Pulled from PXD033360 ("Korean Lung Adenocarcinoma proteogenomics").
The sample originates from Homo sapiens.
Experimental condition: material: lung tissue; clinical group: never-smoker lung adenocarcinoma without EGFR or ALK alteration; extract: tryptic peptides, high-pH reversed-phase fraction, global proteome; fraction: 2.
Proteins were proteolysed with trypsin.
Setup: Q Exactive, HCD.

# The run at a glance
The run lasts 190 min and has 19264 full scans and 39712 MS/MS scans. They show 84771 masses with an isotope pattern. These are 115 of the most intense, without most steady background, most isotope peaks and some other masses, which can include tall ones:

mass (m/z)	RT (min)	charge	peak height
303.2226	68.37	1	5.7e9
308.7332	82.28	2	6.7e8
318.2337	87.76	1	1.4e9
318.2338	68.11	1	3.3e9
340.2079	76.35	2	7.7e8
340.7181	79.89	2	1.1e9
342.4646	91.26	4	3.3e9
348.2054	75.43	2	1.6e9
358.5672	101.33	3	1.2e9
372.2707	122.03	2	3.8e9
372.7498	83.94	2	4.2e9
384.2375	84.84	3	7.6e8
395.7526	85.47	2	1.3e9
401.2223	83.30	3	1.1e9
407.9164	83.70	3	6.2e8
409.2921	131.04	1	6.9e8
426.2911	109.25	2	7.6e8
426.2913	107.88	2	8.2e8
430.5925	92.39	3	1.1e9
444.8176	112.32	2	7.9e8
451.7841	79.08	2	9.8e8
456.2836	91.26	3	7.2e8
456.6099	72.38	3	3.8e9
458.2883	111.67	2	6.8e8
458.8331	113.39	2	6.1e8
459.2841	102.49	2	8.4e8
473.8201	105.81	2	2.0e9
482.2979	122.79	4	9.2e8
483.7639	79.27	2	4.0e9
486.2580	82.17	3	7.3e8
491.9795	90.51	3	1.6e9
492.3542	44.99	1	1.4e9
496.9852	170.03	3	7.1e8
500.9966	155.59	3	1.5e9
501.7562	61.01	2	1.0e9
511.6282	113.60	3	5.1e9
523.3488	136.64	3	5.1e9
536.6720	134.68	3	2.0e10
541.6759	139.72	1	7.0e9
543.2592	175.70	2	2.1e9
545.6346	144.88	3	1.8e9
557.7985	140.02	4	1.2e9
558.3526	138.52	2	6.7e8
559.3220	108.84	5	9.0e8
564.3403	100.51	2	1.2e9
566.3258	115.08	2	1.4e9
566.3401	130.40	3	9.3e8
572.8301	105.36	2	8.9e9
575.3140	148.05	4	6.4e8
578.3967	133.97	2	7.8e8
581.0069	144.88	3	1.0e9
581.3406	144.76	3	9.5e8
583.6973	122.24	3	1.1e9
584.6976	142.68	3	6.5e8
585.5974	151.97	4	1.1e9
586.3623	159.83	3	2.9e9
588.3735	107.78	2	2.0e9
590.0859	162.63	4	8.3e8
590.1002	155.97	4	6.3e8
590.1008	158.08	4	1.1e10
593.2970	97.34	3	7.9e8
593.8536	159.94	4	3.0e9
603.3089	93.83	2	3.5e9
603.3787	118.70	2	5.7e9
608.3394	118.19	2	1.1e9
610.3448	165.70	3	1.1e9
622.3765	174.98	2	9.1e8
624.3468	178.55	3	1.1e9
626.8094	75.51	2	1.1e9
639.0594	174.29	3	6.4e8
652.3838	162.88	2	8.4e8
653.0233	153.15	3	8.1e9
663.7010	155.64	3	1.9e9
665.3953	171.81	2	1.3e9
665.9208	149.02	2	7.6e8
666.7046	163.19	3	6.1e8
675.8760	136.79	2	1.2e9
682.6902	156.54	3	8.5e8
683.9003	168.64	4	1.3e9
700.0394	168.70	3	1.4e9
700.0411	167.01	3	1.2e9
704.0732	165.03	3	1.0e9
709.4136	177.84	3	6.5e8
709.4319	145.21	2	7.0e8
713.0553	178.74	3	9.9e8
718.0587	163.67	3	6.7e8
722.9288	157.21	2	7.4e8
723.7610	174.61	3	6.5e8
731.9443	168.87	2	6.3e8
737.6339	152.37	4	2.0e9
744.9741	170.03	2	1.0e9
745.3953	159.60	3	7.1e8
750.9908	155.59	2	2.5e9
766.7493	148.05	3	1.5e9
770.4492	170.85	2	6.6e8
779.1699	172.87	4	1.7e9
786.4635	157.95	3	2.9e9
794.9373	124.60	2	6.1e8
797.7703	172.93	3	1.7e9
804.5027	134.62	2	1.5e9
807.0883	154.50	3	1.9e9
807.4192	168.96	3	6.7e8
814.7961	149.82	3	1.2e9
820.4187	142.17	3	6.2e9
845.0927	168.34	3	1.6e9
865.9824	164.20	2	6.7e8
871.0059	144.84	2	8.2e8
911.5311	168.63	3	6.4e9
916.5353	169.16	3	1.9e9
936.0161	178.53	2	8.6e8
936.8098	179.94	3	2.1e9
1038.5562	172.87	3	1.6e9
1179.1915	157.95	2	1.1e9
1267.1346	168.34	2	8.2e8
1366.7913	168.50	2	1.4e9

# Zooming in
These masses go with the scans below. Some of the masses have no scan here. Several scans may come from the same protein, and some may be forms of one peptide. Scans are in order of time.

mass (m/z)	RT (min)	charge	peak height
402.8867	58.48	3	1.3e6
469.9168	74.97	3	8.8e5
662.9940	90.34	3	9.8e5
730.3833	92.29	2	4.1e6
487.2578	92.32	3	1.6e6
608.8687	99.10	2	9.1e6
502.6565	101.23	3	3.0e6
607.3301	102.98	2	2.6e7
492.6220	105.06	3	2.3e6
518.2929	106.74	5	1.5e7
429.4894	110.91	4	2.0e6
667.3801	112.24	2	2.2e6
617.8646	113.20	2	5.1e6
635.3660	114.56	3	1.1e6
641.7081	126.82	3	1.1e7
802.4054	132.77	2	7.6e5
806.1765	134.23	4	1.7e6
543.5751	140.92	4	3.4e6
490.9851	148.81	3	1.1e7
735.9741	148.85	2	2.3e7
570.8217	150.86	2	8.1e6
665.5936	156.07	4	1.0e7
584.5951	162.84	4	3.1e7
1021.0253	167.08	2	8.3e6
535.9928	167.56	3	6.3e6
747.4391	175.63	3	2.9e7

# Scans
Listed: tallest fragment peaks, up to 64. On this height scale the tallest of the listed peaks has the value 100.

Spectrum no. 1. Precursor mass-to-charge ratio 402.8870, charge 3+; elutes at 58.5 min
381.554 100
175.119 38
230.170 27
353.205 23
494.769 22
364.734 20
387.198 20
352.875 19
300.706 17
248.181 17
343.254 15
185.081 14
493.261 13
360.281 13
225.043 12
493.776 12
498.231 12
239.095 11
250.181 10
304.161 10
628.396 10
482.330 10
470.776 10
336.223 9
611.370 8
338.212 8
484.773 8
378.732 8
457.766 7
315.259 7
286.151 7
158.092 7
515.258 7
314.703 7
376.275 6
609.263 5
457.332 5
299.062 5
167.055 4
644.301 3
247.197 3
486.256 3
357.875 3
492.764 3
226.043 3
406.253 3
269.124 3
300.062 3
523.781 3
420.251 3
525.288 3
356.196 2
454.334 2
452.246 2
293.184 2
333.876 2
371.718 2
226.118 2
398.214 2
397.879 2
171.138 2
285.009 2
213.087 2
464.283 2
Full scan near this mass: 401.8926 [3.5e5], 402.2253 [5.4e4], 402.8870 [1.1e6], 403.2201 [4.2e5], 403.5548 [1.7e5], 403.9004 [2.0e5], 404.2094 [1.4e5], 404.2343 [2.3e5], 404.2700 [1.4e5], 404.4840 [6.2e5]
Match: [+229.1629]-LREQM[+15.9949]ER
Chance of being right: 99%
Protein: Medium-chain acyl-CoA ligase ACSF2, mitochondrial (ACSF2, Q96CM8)
Matched peaks: y1-NH3 at 158.092, y1 at 175.119, tag ion at 230.170, b2++ at 250.181, y2-H2O at 286.151, y2 at 304.161, b3++ at 314.703, a1 at 315.259, b1 at 343.254, b4++ at 378.732, p-CH4SO+++ at 381.554, y3-CH4SO at 387.198, b5++ at 452.246, b2-NH3 at 482.330, y4-CH4SO at 515.258, b3-NH3 at 611.370, b3 at 628.396, y5-CH4SO at 644.301

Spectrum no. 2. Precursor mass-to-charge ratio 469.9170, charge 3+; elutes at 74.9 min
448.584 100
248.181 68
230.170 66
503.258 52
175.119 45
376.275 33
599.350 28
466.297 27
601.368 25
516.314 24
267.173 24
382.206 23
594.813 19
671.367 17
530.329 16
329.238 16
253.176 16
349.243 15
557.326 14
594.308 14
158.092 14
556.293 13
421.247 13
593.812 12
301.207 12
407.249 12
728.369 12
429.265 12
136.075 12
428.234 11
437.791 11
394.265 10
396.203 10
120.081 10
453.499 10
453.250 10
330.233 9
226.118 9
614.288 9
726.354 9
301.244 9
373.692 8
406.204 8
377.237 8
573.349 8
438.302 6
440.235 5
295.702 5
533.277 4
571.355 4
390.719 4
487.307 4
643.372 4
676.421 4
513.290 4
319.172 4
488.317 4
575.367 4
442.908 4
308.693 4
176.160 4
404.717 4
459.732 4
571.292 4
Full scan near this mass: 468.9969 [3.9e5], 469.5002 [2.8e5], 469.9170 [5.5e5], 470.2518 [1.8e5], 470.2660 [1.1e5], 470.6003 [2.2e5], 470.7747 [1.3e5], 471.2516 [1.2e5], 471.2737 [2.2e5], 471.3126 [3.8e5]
Match: [+229.1629]-FRM[+15.9949]PQPSSGR
Chance of being right: 99%
Protein: Isoform 2 of NADH dehydrogenase [ubiquinone] flavoprotein 3, mitochondrial (NDUFV3, P56181-2) (or a close relative)
Matched peaks: imm(F) at 120.081, y1-NH3 at 158.092, y1 at 175.119, tag ion at 230.170, b2++ at 267.173, y3 at 319.172, a1 at 349.243, b1 at 377.237, y4 at 406.204, p-CH4SO+++ at 448.584, b5++ at 453.250, y5 at 503.258, b2-NH3 at 516.314, y6-NH3 at 614.288, y7 at 728.369
Probably mixed in: [+229.1629]-AQQNHALLER, charge 3, m/z 470.26; its peaks: b2 at 429.265, y4 at 530.329, b3 at 557.326, y5 at 601.368, b4 at 671.367

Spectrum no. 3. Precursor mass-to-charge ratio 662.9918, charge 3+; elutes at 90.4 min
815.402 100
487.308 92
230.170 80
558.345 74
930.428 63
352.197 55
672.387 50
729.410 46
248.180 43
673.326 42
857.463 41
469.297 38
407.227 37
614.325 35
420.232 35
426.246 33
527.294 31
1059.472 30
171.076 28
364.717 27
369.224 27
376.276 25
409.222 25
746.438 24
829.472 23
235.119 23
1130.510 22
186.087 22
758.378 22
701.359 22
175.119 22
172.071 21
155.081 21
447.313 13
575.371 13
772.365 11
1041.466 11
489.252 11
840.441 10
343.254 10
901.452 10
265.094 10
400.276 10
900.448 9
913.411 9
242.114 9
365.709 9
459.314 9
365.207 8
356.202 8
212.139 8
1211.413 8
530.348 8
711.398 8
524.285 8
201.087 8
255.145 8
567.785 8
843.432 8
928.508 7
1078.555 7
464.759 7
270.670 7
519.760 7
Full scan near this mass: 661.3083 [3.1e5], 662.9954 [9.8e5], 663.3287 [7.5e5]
Match: [+229.1629]-LGSANGQAEDGGSSTGPPR
Chance of being right: 99%
Protein: Rho guanine nucleotide exchange factor 18 (ARHGEF18, Q6ZSZ5)
Matched peaks: int(GP) at 155.081, int(NG) at 172.071, y1 at 175.119, int(AN) at 186.087, int(AE) at 201.087, tag ion at 230.170, y2-NH3 at 255.145, b1 at 343.254, y3-NH3 at 352.197, y3 at 369.224, b2 at 400.276, y4-NH3 at 409.222, y4 at 426.246, a3 at 459.314, b3-H2O at 469.297, b3 at 487.308, y5 at 527.294, a4 at 530.348, b4 at 558.345, y6 at 614.325, b5 at 672.387, y7 at 701.359, b6-H2O at 711.398, b6 at 729.410, y8 at 758.378, y9 at 815.402, a7 at 829.472, b7-NH3 at 840.441, b7 at 857.463, b8 at 928.508, y10 at 930.428, y11-H2O at 1041.466, y11 at 1059.472, y12 at 1130.510

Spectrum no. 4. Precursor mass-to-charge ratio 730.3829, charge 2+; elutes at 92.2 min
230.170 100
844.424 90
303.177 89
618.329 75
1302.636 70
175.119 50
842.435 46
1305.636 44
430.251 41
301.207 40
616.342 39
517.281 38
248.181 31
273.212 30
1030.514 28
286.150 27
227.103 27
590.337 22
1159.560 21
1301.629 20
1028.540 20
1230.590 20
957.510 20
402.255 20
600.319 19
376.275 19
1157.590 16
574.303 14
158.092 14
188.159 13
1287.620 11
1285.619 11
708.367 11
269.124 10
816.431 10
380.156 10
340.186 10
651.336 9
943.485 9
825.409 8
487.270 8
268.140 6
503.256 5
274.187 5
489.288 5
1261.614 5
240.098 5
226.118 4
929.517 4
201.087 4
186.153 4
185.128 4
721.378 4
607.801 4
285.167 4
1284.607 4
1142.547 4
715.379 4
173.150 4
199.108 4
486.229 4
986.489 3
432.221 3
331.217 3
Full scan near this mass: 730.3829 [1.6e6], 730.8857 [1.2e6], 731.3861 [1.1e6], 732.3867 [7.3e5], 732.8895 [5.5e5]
Match: [+229.1629]-AESTPEIAEQR
Chance of being right: 99%
Protein: COP9 signalosome complex subunit 1 (GPS1, Q13098)
Matched peaks: y1-NH3 at 158.092, y1 at 175.119, int(IA) at 185.128, int(TP) at 199.108, int(AE) at 201.087, int(PE) at 227.103, tag ion at 230.170, a1 at 273.212, y2-H2O at 285.167, y2-NH3 at 286.150, b1 at 301.207, y2 at 303.177, int(PEI) at 340.186, a2 at 402.255, b2 at 430.251, y3 at 432.221, y4-NH3 at 486.229, a3 at 489.288, y4 at 503.256, b3 at 517.281, a4 at 590.337, b4-H2O at 600.319, y5 at 616.342, b4 at 618.329, b5 at 715.379, p-H2O++ at 721.378, a6 at 816.431, y7-NH3 at 825.409, y7 at 842.435, b6 at 844.424, a7 at 929.517, y8 at 943.485, b7 at 957.510, b8 at 1028.540, y9 at 1030.514, b9 at 1157.590, y10 at 1159.560

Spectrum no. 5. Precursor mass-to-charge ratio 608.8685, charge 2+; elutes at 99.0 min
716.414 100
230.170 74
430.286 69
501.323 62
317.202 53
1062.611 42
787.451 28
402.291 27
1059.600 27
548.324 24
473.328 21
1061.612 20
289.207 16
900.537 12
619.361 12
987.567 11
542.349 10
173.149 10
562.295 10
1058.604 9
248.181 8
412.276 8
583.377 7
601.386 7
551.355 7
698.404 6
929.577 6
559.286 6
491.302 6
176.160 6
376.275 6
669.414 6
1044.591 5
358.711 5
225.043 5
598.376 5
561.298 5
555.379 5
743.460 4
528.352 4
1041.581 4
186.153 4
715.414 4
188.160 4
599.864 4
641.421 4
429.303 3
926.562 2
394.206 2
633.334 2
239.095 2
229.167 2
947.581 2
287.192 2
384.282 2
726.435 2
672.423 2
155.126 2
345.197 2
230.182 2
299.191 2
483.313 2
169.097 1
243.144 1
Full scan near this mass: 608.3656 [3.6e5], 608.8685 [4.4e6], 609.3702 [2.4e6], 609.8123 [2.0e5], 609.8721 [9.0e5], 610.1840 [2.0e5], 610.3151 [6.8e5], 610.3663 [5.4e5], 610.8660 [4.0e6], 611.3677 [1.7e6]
Match: [+229.1629]-SLAPAGK[+229.1629]D
Chance of being right: 99%
Protein: Pyrroline-5-carboxylate reductase 1, mitochondrial (PYCR1, P32322)
Matched peaks: int(AP) at 169.097, tag ion at 230.170, a1 at 289.207, b1 at 317.202, y5++ at 358.711, a2 at 402.291, b2-H2O at 412.276, b2 at 430.286, a3 at 473.328, b3-H2O at 483.313, y2 at 491.302, b3 at 501.323, b7++ at 542.349, y3 at 548.324, int(PAGK[+229.1629]) at 583.377, b4 at 598.376, p-H2O++ at 599.864, y4 at 619.361, a5 at 641.421, b5 at 669.414, y5-H2O at 698.404, y5 at 716.414, b6 at 726.435, y6 at 787.451, y7 at 900.537

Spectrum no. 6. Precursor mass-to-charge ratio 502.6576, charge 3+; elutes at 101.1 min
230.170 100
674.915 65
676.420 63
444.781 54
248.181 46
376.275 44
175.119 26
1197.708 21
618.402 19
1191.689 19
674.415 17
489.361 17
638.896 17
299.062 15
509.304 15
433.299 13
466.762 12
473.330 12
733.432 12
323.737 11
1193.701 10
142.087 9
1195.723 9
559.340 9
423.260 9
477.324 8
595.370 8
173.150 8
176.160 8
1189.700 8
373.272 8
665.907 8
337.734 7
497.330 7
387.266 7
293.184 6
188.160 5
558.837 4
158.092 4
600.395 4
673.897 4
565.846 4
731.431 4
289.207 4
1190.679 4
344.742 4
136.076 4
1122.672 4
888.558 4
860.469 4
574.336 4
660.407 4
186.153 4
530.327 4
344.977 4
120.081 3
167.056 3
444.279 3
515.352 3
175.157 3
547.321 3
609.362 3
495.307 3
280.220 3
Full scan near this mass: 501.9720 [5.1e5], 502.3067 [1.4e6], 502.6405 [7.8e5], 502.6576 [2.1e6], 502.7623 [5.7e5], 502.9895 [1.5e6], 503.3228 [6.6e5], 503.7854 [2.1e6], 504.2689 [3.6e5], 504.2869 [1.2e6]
Match: [+229.1629]-SK[+229.1629]VDELK[+229.1629]
Chance of being right: 90%
Protein: RalA-binding protein 1 (RALBP1, Q15311)
Matched peaks: tag ion at 230.170, a1 at 289.207, b2++ at 337.734, y1 at 376.275, b3++ at 387.266, b4++ at 444.781, y2 at 489.361, b5++ at 509.304, b6++ at 565.846, y3-H2O at 600.395, y3 at 618.402, y4 at 733.432, b4 at 888.558

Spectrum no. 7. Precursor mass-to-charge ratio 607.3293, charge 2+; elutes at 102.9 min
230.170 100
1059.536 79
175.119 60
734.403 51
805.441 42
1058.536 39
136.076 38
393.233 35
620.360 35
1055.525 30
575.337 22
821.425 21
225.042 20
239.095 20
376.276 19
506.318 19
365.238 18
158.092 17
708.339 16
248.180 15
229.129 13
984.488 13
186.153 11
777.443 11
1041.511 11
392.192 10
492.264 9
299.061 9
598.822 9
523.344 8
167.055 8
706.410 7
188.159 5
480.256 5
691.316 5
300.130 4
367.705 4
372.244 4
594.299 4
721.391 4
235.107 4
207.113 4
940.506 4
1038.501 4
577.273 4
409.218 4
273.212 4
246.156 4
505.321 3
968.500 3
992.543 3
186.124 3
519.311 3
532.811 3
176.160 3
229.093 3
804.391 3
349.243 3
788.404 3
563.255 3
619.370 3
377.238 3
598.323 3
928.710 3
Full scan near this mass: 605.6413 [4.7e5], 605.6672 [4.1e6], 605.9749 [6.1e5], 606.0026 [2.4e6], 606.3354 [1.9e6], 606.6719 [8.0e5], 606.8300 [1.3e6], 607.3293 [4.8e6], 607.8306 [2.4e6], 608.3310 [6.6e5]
Match: [+229.1629]-YLNNAYAR
Chance of being right: 99%
Protein: Chloride intracellular channel protein 6 (CLIC6, Q96NY7)
Matched peaks: imm(Y) at 136.076, y1-NH3 at 158.092, y1 at 175.119, int(AY-CO) at 207.113, int(NN) at 229.093, y2-NH3 at 229.129, tag ion at 230.170, int(AY) at 235.107, y2 at 246.156, int(NNA) at 300.130, a1 at 365.238, y3-NH3 at 392.192, b1 at 393.233, y3 at 409.218, y4 at 480.256, b2 at 506.318, y5-NH3 at 577.273, y5 at 594.299, p-H2O++ at 598.323, p-NH3++ at 598.822, b3 at 620.360, y6-NH3 at 691.316, a4 at 706.410, y6 at 708.339, b4 at 734.403, a5 at 777.443, b5 at 805.441, y7 at 821.425, a6 at 940.506, b6 at 968.500

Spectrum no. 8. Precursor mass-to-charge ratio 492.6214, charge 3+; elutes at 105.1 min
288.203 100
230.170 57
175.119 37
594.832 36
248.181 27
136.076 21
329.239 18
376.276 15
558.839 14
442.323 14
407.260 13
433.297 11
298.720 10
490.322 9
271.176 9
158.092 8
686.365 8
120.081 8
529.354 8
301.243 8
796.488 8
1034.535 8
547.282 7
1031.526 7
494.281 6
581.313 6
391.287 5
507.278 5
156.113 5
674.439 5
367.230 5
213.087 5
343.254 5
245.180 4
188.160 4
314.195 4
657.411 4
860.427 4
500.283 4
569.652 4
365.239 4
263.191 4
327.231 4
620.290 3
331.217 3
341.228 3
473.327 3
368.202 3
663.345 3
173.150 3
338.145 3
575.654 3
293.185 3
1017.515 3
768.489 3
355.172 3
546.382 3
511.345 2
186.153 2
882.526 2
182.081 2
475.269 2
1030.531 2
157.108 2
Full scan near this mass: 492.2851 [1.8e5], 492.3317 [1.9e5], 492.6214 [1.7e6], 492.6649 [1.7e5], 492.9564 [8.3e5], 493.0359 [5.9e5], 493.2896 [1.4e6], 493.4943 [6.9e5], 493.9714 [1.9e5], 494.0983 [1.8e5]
Match: [+229.1629]-VISQRYPDIR
Chance of being right: 99%
Protein: Thioredoxin reductase-like selenoprotein T (SELENOT, P62341)
Matched peaks: imm(Y) at 136.076, y1-H2O at 157.108, y1-NH3 at 158.092, y1 at 175.119, int(PD) at 213.087, tag ion at 230.170, y2-NH3 at 271.176, y2 at 288.203, a1 at 301.243, b1 at 329.239, b5++ at 407.260, b2 at 442.323, y4 at 500.283, b3-H2O at 511.345, b3 at 529.354, b8++ at 594.832, b4 at 657.411, y5 at 663.345, b5-NH3 at 796.488, y8-NH3 at 1017.515, y8 at 1034.535

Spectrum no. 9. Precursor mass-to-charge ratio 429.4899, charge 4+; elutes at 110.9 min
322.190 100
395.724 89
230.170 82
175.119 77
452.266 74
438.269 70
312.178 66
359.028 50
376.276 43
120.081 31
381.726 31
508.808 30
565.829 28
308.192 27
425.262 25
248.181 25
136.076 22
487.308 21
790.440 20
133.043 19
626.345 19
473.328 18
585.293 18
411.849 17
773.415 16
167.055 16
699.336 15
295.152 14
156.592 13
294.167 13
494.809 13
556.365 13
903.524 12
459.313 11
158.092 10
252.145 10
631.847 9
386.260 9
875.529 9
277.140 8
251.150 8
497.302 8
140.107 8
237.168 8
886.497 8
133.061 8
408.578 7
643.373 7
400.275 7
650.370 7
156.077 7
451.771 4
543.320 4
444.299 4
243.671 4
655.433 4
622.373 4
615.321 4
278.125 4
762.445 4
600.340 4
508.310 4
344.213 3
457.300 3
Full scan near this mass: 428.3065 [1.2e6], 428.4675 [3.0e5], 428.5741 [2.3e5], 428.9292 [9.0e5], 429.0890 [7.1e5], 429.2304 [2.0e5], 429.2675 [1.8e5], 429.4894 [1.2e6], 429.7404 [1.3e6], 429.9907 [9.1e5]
Match: [+229.1629]-RQEFLLNC[+57.0215]LHR
Chance of being right: 99%
Protein: RalA-binding protein 1 (RALBP1, Q15311)
Matched peaks: imm(F) at 120.081, imm(C(cam)) at 133.043, y2++ at 156.592, y1-NH3 at 158.092, y1 at 175.119, tag ion at 230.170, int(LH) at 251.150, y2-H2O at 294.167, y2-NH3 at 295.152, y2 at 312.178, b3++ at 322.190, b4++ at 395.724, y3 at 425.262, b5++ at 452.266, b2-NH3 at 497.302, b6++ at 508.808, b7++ at 565.829, y4 at 585.293, b3-NH3 at 626.345, b3 at 643.373, y5 at 699.336, a4 at 762.445, b4-NH3 at 773.415, b4 at 790.440, a5 at 875.529, b5-NH3 at 886.497, b5 at 903.524

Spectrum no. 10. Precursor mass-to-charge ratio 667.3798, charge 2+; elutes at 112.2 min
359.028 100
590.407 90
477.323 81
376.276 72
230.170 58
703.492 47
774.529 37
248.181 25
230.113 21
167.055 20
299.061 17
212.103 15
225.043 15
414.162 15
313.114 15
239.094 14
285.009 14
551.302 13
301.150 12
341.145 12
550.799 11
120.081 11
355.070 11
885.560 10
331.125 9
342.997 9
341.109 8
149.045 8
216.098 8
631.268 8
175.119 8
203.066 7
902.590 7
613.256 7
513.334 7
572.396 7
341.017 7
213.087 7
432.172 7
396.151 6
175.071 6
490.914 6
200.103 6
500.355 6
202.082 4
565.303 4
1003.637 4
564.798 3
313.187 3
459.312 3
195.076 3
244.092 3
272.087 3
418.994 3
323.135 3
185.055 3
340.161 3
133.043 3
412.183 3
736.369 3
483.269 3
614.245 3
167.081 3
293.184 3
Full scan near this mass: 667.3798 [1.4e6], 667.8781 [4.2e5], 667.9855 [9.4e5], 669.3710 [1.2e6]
Match: DSQTQAILTK[+229.1629]
Chance of being right: 99%
Protein: COP9 signalosome complex subunit 1 (GPS1, Q13098)
Matched peaks: a2 at 175.071, b2-H2O at 185.055, int(QA) at 200.103, b2 at 203.066, int(QT-H2O) at 212.103, int(SQ) at 216.098, int(QT) at 230.113, tag ion at 230.170, int(TQA) at 301.150, b3-H2O at 313.114, int(QAI) at 313.187, b3 at 331.125, y1 at 376.276, b4-H2O at 414.162, b4 at 432.172, y2-H2O at 459.312, y2 at 477.323, y3-H2O at 572.396, y3 at 590.407, b6-H2O at 613.256, b6-NH3 at 614.245, b6 at 631.268, y4 at 703.492, y5 at 774.529, y6-NH3 at 885.560, y6 at 902.590, y7 at 1003.637

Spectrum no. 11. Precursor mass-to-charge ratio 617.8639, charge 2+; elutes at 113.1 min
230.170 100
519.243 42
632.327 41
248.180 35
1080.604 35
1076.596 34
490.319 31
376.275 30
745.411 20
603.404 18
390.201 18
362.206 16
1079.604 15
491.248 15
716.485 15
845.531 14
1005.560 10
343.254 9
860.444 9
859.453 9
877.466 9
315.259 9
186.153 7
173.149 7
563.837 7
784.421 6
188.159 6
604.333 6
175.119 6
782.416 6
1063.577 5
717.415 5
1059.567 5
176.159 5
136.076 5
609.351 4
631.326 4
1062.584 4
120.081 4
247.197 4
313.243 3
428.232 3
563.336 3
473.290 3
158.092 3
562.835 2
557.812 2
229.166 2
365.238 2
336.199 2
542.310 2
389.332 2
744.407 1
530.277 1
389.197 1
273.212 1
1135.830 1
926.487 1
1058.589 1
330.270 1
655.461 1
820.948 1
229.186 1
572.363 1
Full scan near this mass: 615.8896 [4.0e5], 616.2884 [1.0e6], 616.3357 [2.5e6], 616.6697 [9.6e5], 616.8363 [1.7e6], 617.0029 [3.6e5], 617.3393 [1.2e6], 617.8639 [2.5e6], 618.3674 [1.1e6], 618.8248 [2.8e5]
Match: [+229.1629]-LFIIPC[+57.0215]SR
Chance of being right: 95%
Protein: Inactive polypeptide N-acetylgalactosaminyltransferase-like protein 5 (GALNTL5, Q7Z4T8) (or a close relative)
Matched peaks: imm(F) at 120.081, y1-NH3 at 158.092, y1 at 175.119, tag ion at 230.170, a1 at 315.259, b1 at 343.254, b2 at 490.319, y4 at 519.243, b3 at 603.404, p-NH3++ at 609.351, y5 at 632.327, b4 at 716.485, y6 at 745.411

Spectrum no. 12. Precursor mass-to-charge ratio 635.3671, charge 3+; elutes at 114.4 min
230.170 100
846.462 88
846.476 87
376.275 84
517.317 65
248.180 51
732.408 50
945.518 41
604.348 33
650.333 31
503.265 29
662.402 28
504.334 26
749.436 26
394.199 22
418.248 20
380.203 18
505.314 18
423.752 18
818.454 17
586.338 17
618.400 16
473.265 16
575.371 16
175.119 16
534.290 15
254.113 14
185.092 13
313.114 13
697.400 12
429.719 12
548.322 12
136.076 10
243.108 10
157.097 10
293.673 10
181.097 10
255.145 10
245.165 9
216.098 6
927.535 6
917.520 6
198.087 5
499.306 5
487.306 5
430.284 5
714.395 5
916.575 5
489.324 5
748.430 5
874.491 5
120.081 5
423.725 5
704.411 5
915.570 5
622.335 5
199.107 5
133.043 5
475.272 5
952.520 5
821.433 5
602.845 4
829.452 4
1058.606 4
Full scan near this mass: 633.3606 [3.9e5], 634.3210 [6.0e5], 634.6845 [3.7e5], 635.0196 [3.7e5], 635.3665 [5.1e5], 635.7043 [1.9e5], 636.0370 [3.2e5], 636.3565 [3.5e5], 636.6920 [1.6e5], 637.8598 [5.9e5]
Match: [+229.1629]-TSVSQNVIPSSAQK[+229.1629]
Chance of being right: 99%
Protein: Centromere protein C (CENPC, Q03188)
Matched peaks: int(PS-CO) at 157.097, int(PS) at 185.092, int(SQ-H2O) at 198.087, int(SQ) at 216.098, tag ion at 230.170, int(QN) at 243.108, y1 at 376.275, b2 at 418.248, y6++ at 423.752, y2-NH3 at 487.306, a3 at 489.324, b3-H2O at 499.306, y2 at 504.334, b3 at 517.317, y3 at 575.371, b4-H2O at 586.338, b4 at 604.348, y4 at 662.402, a5 at 704.411, b5-H2O at 714.395, b5 at 732.408, y5 at 749.436, a7 at 917.520, b7 at 945.518, b8 at 1058.606

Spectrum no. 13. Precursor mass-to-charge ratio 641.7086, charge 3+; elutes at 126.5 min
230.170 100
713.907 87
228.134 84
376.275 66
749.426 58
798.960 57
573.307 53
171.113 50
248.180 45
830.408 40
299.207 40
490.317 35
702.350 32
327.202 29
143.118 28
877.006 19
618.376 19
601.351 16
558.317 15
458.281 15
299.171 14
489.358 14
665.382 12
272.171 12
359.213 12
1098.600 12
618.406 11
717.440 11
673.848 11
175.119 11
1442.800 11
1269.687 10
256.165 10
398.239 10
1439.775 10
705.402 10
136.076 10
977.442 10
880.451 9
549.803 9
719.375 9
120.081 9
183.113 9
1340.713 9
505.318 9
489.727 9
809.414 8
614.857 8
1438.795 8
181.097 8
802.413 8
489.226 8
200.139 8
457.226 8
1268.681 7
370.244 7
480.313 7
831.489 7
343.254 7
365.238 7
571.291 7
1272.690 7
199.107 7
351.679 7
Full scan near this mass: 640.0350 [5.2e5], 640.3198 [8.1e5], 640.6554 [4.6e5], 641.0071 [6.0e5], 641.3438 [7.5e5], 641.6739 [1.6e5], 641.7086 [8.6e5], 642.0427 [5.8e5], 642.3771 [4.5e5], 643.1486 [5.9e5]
Match: VAGVVAPTLPREDLEK[+229.1629]
Chance of being right: 99%
Protein: ATP-dependent DNA helicase Q1 (RECQL, P46063)
Matched peaks: a2 at 143.118, b2 at 171.113, int(PT-H2O) at 181.097, int(PT) at 199.107, a3 at 200.139, b3 at 228.134, tag ion at 230.170, int(GVV) at 256.165, a4 at 299.207, b4 at 327.202, y1 at 376.275, y2 at 505.318, y7-NH3++ at 549.803, y7++ at 558.317, y8++ at 614.857, y3 at 618.406, y9++ at 665.382, y10++ at 713.907, y11++ at 749.426, y12++ at 798.960, y14++ at 877.006, y7-NH3 at 1098.600

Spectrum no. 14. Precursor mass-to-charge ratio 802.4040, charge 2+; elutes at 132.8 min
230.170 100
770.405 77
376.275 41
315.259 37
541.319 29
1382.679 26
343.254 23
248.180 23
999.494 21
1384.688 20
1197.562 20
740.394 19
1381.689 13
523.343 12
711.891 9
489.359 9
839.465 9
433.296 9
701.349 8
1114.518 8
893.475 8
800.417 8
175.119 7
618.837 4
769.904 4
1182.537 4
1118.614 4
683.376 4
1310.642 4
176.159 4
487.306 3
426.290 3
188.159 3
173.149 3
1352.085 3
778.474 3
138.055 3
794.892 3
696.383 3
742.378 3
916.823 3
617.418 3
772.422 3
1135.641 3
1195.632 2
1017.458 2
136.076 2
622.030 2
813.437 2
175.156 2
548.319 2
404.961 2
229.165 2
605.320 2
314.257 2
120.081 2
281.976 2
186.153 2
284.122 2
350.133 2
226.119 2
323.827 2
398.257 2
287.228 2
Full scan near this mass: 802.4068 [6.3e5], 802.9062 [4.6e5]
Match: [+229.1629]-IM[+15.9949]DC[+57.0215]VGC[+57.0215]FK[+229.1629]
Chance of being right: 99%
Protein: ERO1-like protein alpha (ERO1A, Q96HE7)
Matched peaks: imm(F) at 120.081, tag ion at 230.170, a1 at 315.259, b1 at 343.254, y1 at 376.275, b2-CH4SO at 426.290, y2 at 523.343, b3-CH4SO at 541.319, b3 at 605.320, y3 at 683.376, b4-CH4SO at 701.349, y4 at 740.394, p-CH4SO++ at 770.405, b5-CH4SO at 800.417, y5 at 839.465, y6 at 999.494, y7 at 1114.518, y8-CH4SO at 1197.562

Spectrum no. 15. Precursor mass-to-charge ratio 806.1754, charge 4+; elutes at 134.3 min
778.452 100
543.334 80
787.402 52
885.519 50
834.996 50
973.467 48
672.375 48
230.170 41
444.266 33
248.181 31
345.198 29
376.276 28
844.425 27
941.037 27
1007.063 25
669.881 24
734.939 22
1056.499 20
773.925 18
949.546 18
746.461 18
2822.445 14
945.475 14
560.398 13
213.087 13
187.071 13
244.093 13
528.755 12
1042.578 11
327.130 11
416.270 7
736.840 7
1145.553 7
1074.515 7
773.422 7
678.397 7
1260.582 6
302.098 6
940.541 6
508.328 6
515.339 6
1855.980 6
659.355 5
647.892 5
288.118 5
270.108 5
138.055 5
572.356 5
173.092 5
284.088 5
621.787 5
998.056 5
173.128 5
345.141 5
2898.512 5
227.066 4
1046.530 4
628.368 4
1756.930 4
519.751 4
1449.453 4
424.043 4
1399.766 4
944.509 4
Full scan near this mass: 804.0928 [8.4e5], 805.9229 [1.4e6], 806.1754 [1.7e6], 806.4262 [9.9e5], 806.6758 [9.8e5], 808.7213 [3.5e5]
Match: [+229.1629]-DVVEN[+0.9840]GETADQTLSLM[+15.9949]EQLRGEALK[+229.1629]
Chance of being right: 90%
Protein: Glutamine--tRNA ligase (QARS1, P47897)
Matched peaks: int(TA) at 173.092, int(GE) at 187.071, tag ion at 230.170, int(DQ) at 244.093, int(GET-H2O) at 270.108, int(EN[+0.9840]G-H2O) at 284.088, int(GET) at 288.118, int(EN[+0.9840]G) at 302.098, int(DQT-H2O) at 327.130, int(DQT) at 345.141, b1 at 345.198, y1 at 376.276, a2 at 416.270, b2 at 444.266, y7++ at 508.328, a3 at 515.339, b3 at 543.334, y3 at 560.398, y8++ at 572.356, y9-NH3++ at 628.368, b4 at 672.375, y5 at 746.461, b5 at 787.402, b6 at 844.425, a7 at 945.475, b7 at 973.467, b8-H2O at 1056.499, b8 at 1074.515, b9 at 1145.553, b10 at 1260.582

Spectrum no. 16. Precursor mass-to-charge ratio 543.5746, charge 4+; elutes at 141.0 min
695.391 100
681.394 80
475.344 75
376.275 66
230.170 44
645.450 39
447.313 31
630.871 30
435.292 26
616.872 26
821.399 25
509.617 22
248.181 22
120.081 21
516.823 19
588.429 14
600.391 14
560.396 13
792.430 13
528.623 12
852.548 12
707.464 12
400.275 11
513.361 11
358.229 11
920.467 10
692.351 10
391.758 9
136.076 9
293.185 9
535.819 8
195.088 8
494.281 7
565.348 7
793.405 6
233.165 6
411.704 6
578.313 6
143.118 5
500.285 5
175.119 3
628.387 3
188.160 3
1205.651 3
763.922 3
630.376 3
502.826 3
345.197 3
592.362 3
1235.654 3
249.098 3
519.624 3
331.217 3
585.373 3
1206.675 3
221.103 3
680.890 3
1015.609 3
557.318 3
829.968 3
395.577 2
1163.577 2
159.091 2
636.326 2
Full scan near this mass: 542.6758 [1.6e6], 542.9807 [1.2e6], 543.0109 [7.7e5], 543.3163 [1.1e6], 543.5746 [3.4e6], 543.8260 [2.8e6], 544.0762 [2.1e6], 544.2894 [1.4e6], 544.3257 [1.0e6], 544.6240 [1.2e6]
Match: [+229.1629]-GLLSIRYPMEHGIVK[+229.1629]
Chance of being right: 99%
Protein: Alpha-centractin (ACTR1A, P61163)
Matched peaks: imm(Y) at 136.076, int(HG) at 195.088, tag ion at 230.170, y1 at 376.275, y5++ at 391.758, b2 at 400.275, b6++ at 435.292, y2 at 475.344, b11+++ at 509.617, b3 at 513.361, b7++ at 516.823, b12+++ at 528.623, b8++ at 565.348, y3 at 588.429, b4 at 600.391, b9++ at 630.871, y4 at 645.450, b10++ at 695.391, b11++ at 763.922, b12++ at 792.430, y12++ at 829.968, b6-NH3 at 852.548, b7-NH3 at 1015.609

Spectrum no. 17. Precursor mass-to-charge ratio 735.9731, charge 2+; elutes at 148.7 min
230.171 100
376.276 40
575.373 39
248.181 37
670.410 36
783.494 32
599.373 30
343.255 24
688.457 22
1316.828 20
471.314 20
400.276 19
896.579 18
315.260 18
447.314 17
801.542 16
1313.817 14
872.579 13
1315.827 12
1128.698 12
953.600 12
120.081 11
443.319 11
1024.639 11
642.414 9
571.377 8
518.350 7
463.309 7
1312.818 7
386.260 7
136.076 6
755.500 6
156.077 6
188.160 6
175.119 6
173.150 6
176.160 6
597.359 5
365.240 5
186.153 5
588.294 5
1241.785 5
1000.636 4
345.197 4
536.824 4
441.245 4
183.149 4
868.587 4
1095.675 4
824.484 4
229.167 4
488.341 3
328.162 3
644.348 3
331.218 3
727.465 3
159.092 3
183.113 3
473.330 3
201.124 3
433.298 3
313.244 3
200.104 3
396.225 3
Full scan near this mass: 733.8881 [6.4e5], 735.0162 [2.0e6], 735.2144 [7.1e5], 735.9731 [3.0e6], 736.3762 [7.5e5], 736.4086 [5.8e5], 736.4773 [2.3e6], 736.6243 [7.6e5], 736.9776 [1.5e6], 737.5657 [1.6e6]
Match: [+229.1629]-LGAQALLGAAK[+229.1629]
Chance of being right: 99%
Protein: Pyrroline-5-carboxylate reductase 1, mitochondrial (PYCR1, P32322) (or a close relative)
Matched peaks: int(AQ) at 200.104, tag ion at 230.171, a1 at 315.260, int(GAQA) at 328.162, b1 at 343.255, y1 at 376.276, b2 at 400.276, a3 at 443.319, y2 at 447.314, b3 at 471.314, y3 at 518.350, a4 at 571.377, y4 at 575.373, b4 at 599.373, a5 at 642.414, b5 at 670.410, y5 at 688.457, p-NH3++ at 727.465, a6 at 755.500, b6 at 783.494, y6 at 801.542, a7 at 868.587, y7 at 872.579, b7 at 896.579, b8 at 953.600, y8 at 1000.636, b9 at 1024.639, b10 at 1095.675, y10 at 1128.698

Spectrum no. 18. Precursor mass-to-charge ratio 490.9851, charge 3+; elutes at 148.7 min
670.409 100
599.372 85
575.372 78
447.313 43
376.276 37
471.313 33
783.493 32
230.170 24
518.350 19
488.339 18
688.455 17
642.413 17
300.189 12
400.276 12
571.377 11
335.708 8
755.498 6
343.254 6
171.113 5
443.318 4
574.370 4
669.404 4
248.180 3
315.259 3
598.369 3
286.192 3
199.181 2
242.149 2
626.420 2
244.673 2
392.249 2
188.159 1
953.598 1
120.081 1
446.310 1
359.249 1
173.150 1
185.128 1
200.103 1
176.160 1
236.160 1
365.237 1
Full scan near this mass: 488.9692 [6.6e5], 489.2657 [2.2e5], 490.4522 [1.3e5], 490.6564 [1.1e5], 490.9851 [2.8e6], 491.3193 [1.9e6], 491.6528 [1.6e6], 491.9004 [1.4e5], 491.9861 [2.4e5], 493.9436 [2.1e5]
The same neutral mass as scan 17, at another charge and at about the same time. Shared peaks include scan 17's b5, b6, b8, y1, y2, y3, y4 and y5.
Match: [+229.1629]-LGAQALLGAAK[+229.1629]
Chance of being right: 99%
Protein: Pyrroline-5-carboxylate reductase 1, mitochondrial (PYCR1, P32322) (or a close relative)
Matched peaks: int(LG) at 171.113, int(AL) at 185.128, int(AQ) at 200.103, tag ion at 230.170, int(LGA) at 242.149, a1 at 315.259, b1 at 343.254, y1-NH3 at 359.249, y1 at 376.276, b2 at 400.276, a3 at 443.318, y2 at 447.313, b3 at 471.313, y3 at 518.350, a4 at 571.377, y4 at 575.372, b4 at 599.372, a5 at 642.413, b5 at 670.409, y5 at 688.455, a6 at 755.498, b6 at 783.493, b8 at 953.598

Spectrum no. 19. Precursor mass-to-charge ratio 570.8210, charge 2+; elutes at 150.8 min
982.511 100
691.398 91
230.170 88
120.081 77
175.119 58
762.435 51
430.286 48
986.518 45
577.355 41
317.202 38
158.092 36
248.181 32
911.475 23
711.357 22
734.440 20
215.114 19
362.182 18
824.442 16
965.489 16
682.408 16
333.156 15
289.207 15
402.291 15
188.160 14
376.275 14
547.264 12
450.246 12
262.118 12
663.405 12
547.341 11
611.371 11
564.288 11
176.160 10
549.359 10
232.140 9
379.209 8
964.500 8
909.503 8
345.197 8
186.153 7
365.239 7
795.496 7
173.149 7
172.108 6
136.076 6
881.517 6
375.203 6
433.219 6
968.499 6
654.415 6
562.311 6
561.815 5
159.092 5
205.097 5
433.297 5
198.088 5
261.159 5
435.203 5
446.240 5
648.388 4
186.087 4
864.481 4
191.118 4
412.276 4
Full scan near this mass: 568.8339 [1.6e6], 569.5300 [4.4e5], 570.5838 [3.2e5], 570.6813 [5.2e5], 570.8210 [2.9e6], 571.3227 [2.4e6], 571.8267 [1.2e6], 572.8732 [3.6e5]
Match: [+229.1629]-SLFNAFGR
Chance of being right: 99%
Protein: ERO1-like protein alpha (ERO1A, Q96HE7)
Matched peaks: imm(F) at 120.081, y1-NH3 at 158.092, y1 at 175.119, int(NA) at 186.087, int(FG) at 205.097, y2-NH3 at 215.114, tag ion at 230.170, y2 at 232.140, int(LF) at 261.159, int(FN) at 262.118, a1 at 289.207, b1 at 317.202, int(FNA) at 333.156, y3-NH3 at 362.182, int(LFN) at 375.203, y3 at 379.209, a2 at 402.291, b2-H2O at 412.276, b2 at 430.286, y4-NH3 at 433.219, int(LFNA) at 446.240, y4 at 450.246, y5-NH3 at 547.264, a3 at 549.359, p-H2O++ at 561.815, p-NH3++ at 562.311, y5 at 564.288, b3 at 577.355, a4 at 663.405, b4 at 691.398, y6 at 711.357, a5 at 734.440, b5 at 762.435, y7 at 824.442, b6 at 909.503

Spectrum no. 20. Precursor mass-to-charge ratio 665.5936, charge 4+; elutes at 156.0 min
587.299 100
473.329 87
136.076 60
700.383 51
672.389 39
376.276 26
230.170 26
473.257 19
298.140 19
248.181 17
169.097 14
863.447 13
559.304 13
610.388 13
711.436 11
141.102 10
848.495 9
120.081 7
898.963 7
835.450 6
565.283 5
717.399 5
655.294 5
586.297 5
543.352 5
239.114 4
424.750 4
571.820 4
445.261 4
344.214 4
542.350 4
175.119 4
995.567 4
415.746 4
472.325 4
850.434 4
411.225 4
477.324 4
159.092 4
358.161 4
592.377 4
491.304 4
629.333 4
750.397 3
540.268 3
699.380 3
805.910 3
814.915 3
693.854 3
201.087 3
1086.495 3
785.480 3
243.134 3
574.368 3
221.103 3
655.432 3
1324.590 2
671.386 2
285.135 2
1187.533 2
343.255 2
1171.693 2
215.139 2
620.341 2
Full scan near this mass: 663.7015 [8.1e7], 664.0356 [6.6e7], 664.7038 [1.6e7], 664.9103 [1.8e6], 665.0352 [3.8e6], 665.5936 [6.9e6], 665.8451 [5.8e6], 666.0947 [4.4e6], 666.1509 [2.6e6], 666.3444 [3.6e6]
Match: [+229.1629]-GGENIYPAELEDFFHTHPK[+229.1629]
Chance of being right: 99%
Protein: Medium-chain acyl-CoA ligase ACSF2, mitochondrial (ACSF2, Q96CM8)
Matched peaks: imm(F) at 120.081, imm(Y) at 136.076, int(PA-CO) at 141.102, int(PA) at 169.097, int(AE) at 201.087, int(EL-CO) at 215.139, int(HT-H2O) at 221.103, tag ion at 230.170, int(HT) at 239.114, int(EL) at 243.134, int(FH) at 285.135, int(PAE) at 298.140, b2 at 344.214, int(LED) at 358.161, y1 at 376.276, int(PAEL) at 411.225, y5-H2O++ at 415.746, y5++ at 424.750, a3 at 445.261, b3 at 473.257, y2 at 473.329, int(PAELE) at 540.268, a4 at 559.304, y7++ at 571.820, b4 at 587.299, y3-H2O at 592.377, y3 at 610.388, y8++ at 629.333, int(PAELED) at 655.294, a5 at 672.389, y9++ at 693.854, b5 at 700.383, y4 at 711.436, y10++ at 750.397, y11-H2O++ at 805.910, y11++ at 814.915, a6 at 835.450, y5 at 848.495, y12++ at 850.434, b6 at 863.447, y13++ at 898.963, y6 at 995.567

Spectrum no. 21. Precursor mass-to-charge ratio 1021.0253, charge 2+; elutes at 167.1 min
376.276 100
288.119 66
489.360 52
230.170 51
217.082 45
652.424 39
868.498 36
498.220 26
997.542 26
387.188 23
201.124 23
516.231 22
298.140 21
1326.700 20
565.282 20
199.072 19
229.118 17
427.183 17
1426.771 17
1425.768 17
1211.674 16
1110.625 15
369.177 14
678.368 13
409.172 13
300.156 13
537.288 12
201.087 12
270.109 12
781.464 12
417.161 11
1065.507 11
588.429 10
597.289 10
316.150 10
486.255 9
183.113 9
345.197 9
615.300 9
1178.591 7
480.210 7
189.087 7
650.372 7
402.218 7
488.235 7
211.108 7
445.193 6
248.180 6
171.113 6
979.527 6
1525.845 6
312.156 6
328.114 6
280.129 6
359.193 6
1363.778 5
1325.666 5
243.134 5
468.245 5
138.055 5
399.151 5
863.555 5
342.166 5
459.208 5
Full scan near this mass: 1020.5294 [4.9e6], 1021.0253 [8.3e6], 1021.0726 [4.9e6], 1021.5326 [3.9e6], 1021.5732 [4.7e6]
Match: no confident match
Some peaks fit a peptide that may have been co-isolated: [+229.1629]-DGYISNGELFQVLK[+229.1629], charge 2, m/z 1021.07; its peaks: y1 at 376.276, b2 at 402.218, y2 at 489.360, b3 at 565.282, y3 at 588.429, b4 at 678.368, y5 at 863.555, b8 at 1065.507, b9 at 1178.591, b10 at 1325.666, y10 at 1363.778

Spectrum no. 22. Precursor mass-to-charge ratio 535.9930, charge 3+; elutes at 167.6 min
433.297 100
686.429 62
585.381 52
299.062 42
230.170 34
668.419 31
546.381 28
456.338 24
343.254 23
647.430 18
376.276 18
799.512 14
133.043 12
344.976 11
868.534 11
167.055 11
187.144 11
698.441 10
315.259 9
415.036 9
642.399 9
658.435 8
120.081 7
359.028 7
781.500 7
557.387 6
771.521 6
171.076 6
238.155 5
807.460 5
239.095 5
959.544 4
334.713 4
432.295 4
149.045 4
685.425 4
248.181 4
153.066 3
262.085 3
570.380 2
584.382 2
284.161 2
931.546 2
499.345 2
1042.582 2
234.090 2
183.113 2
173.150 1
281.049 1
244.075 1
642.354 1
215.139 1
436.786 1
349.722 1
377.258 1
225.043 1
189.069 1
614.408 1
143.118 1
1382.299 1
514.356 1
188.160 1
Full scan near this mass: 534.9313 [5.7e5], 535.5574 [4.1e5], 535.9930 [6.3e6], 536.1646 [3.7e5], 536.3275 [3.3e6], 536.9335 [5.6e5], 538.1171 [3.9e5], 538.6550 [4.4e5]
Match: [+229.1629]-ILETLC[+57.0215]TLGK[+229.1629]
Chance of being right: 99%
Protein: FHF complex subunit HOOK-interacting protein 2B (FHIP2B, Q86V87)
Matched peaks: imm(C(cam)) at 133.043, int(TL-CO) at 187.144, int(TL) at 215.139, tag ion at 230.170, int(C[+57.0215]T-CO) at 234.090, int(C[+57.0215]T-H2O) at 244.075, int(C[+57.0215]T) at 262.085, a1 at 315.259, b1 at 343.254, y1 at 376.276, y2 at 433.297, b2 at 456.338, y3 at 546.381, a3 at 557.387, b3 at 585.381, y4 at 647.430, a4 at 658.435, b4-H2O at 668.419, b4 at 686.429, a5 at 771.521, b5-H2O at 781.500, b5 at 799.512, y5 at 807.460, a6 at 931.546, b6 at 959.544, b7-H2O at 1042.582

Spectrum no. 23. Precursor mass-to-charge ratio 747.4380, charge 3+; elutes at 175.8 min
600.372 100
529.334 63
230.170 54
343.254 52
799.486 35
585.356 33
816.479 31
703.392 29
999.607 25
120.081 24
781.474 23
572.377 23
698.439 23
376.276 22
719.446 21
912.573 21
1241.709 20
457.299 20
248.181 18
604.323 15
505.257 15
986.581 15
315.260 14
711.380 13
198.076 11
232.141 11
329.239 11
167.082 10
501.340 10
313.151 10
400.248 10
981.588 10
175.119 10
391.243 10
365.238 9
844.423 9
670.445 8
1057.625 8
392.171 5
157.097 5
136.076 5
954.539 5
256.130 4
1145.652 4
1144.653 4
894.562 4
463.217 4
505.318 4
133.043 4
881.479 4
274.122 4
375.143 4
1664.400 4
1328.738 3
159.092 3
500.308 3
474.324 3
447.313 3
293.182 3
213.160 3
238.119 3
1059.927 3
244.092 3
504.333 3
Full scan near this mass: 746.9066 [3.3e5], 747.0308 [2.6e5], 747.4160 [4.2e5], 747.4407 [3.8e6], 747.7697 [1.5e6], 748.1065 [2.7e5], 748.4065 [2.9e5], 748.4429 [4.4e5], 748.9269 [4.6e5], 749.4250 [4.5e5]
Match: [+229.1629]-VQQLTLSPSAGLLVVLC[+57.0215]GR
Chance of being right: 99%
Protein: Serine/threonine-protein kinase MRCK gamma (CDC42BPG, Q6DT37)
Matched peaks: imm(C(cam)) at 133.043, y1 at 175.119, tag ion at 230.170, y2 at 232.141, int(PSA-H2O) at 238.119, int(PSA) at 256.130, int(PSAG) at 313.151, b1 at 329.239, y3-NH3 at 375.143, y3 at 392.171, b2 at 457.299, y4 at 505.257, b3 at 585.356, y5 at 604.323, a4 at 670.445, b4 at 698.439, y6 at 703.392, b5-H2O at 781.474, b5 at 799.486, y7 at 816.479, b6-H2O at 894.562, b6 at 912.573, b7-H2O at 981.588, y9 at 986.581, b7 at 999.607, y10 at 1057.625, y11 at 1144.653, y11 iso1 at 1145.652, y12 at 1241.709, y13 at 1328.738

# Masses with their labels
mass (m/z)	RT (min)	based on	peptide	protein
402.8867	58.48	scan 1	[+229.1629]-LREQM[+15.9949]ER	ACSF2
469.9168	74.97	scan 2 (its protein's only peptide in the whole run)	[+229.1629]-FRM[+15.9949]PQPSSGR	NDUFV3 (or a close relative) (rests on one peptide)
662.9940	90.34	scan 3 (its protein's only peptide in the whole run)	[+229.1629]-LGSANGQAEDGGSSTGPPR	ARHGEF18 (rests on one peptide)
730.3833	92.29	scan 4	[+229.1629]-AESTPEIAEQR	GPS1
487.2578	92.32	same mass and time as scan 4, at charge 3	[+229.1629]-AESTPEIAEQR	GPS1
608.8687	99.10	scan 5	[+229.1629]-SLAPAGK[+229.1629]D	PYCR1
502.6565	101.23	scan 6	[+229.1629]-SK[+229.1629]VDELK[+229.1629]	RALBP1
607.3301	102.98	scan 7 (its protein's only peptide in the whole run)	[+229.1629]-YLNNAYAR	CLIC6 (rests on one peptide)
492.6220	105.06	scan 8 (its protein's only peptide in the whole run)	[+229.1629]-VISQRYPDIR	SELENOT (rests on one peptide)
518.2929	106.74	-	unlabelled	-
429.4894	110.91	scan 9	[+229.1629]-RQEFLLNC[+57.0215]LHR	RALBP1
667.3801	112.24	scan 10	DSQTQAILTK[+229.1629]	GPS1
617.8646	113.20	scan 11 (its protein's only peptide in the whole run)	[+229.1629]-LFIIPC[+57.0215]SR	GALNTL5 (or a close relative) (rests on one peptide)
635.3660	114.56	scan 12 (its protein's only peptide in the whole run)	[+229.1629]-TSVSQNVIPSSAQK[+229.1629]	CENPC (rests on one peptide)
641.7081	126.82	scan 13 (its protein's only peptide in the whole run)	VAGVVAPTLPREDLEK[+229.1629]	RECQL (rests on one peptide)
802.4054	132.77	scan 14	[+229.1629]-IM[+15.9949]DC[+57.0215]VGC[+57.0215]FK[+229.1629]	ERO1A
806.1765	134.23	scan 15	[+229.1629]-DVVEN[+0.9840]GETADQTLSLM[+15.9949]EQLRGEALK[+229.1629]	QARS1
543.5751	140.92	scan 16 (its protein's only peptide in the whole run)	[+229.1629]-GLLSIRYPMEHGIVK[+229.1629]	ACTR1A (rests on one peptide)
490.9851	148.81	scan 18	[+229.1629]-LGAQALLGAAK[+229.1629]	PYCR1 (or a close relative)
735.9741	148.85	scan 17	[+229.1629]-LGAQALLGAAK[+229.1629]	PYCR1 (or a close relative)
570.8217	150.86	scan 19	[+229.1629]-SLFNAFGR	ERO1A
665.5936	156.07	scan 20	[+229.1629]-GGENIYPAELEDFFHTHPK[+229.1629]	ACSF2
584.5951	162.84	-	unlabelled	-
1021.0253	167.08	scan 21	unlabelled	-
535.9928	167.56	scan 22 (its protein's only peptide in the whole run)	[+229.1629]-ILETLC[+57.0215]TLGK[+229.1629]	FHIP2B (rests on one peptide)
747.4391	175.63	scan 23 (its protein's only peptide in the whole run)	[+229.1629]-VQQLTLSPSAGLLVVLC[+57.0215]GR	CDC42BPG (rests on one peptide)

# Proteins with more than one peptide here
- Scans 1 and 20: 2 peptides of Medium-chain acyl-CoA ligase ACSF2, mitochondrial (ACSF2, Q96CM8). These scans cover residues 516-534 and 605-611 of its 615 residues.
- Scans 4 and 10: 2 peptides of COP9 signalosome complex subunit 1 (GPS1, Q13098). These scans cover residues 225-235 and 239-248 of its 491 residues.
- Scans 5, 17 and 18: 2 peptides of Pyrroline-5-carboxylate reductase 1, mitochondrial (PYCR1, P32322). These scans cover residues 205-215 and 312-319 of its 319 residues. 1 of the peptides could also come from a close relative.
- Scans 6 and 9: 2 peptides of RalA-binding protein 1 (RALBP1, Q15311). These scans cover residues 238-244 and 404-414 of its 655 residues.
- Scans 14 and 19: 2 peptides of ERO1-like protein alpha (ERO1A, Q96HE7). These scans cover residues 388-396 and 442-449 of its 468 residues.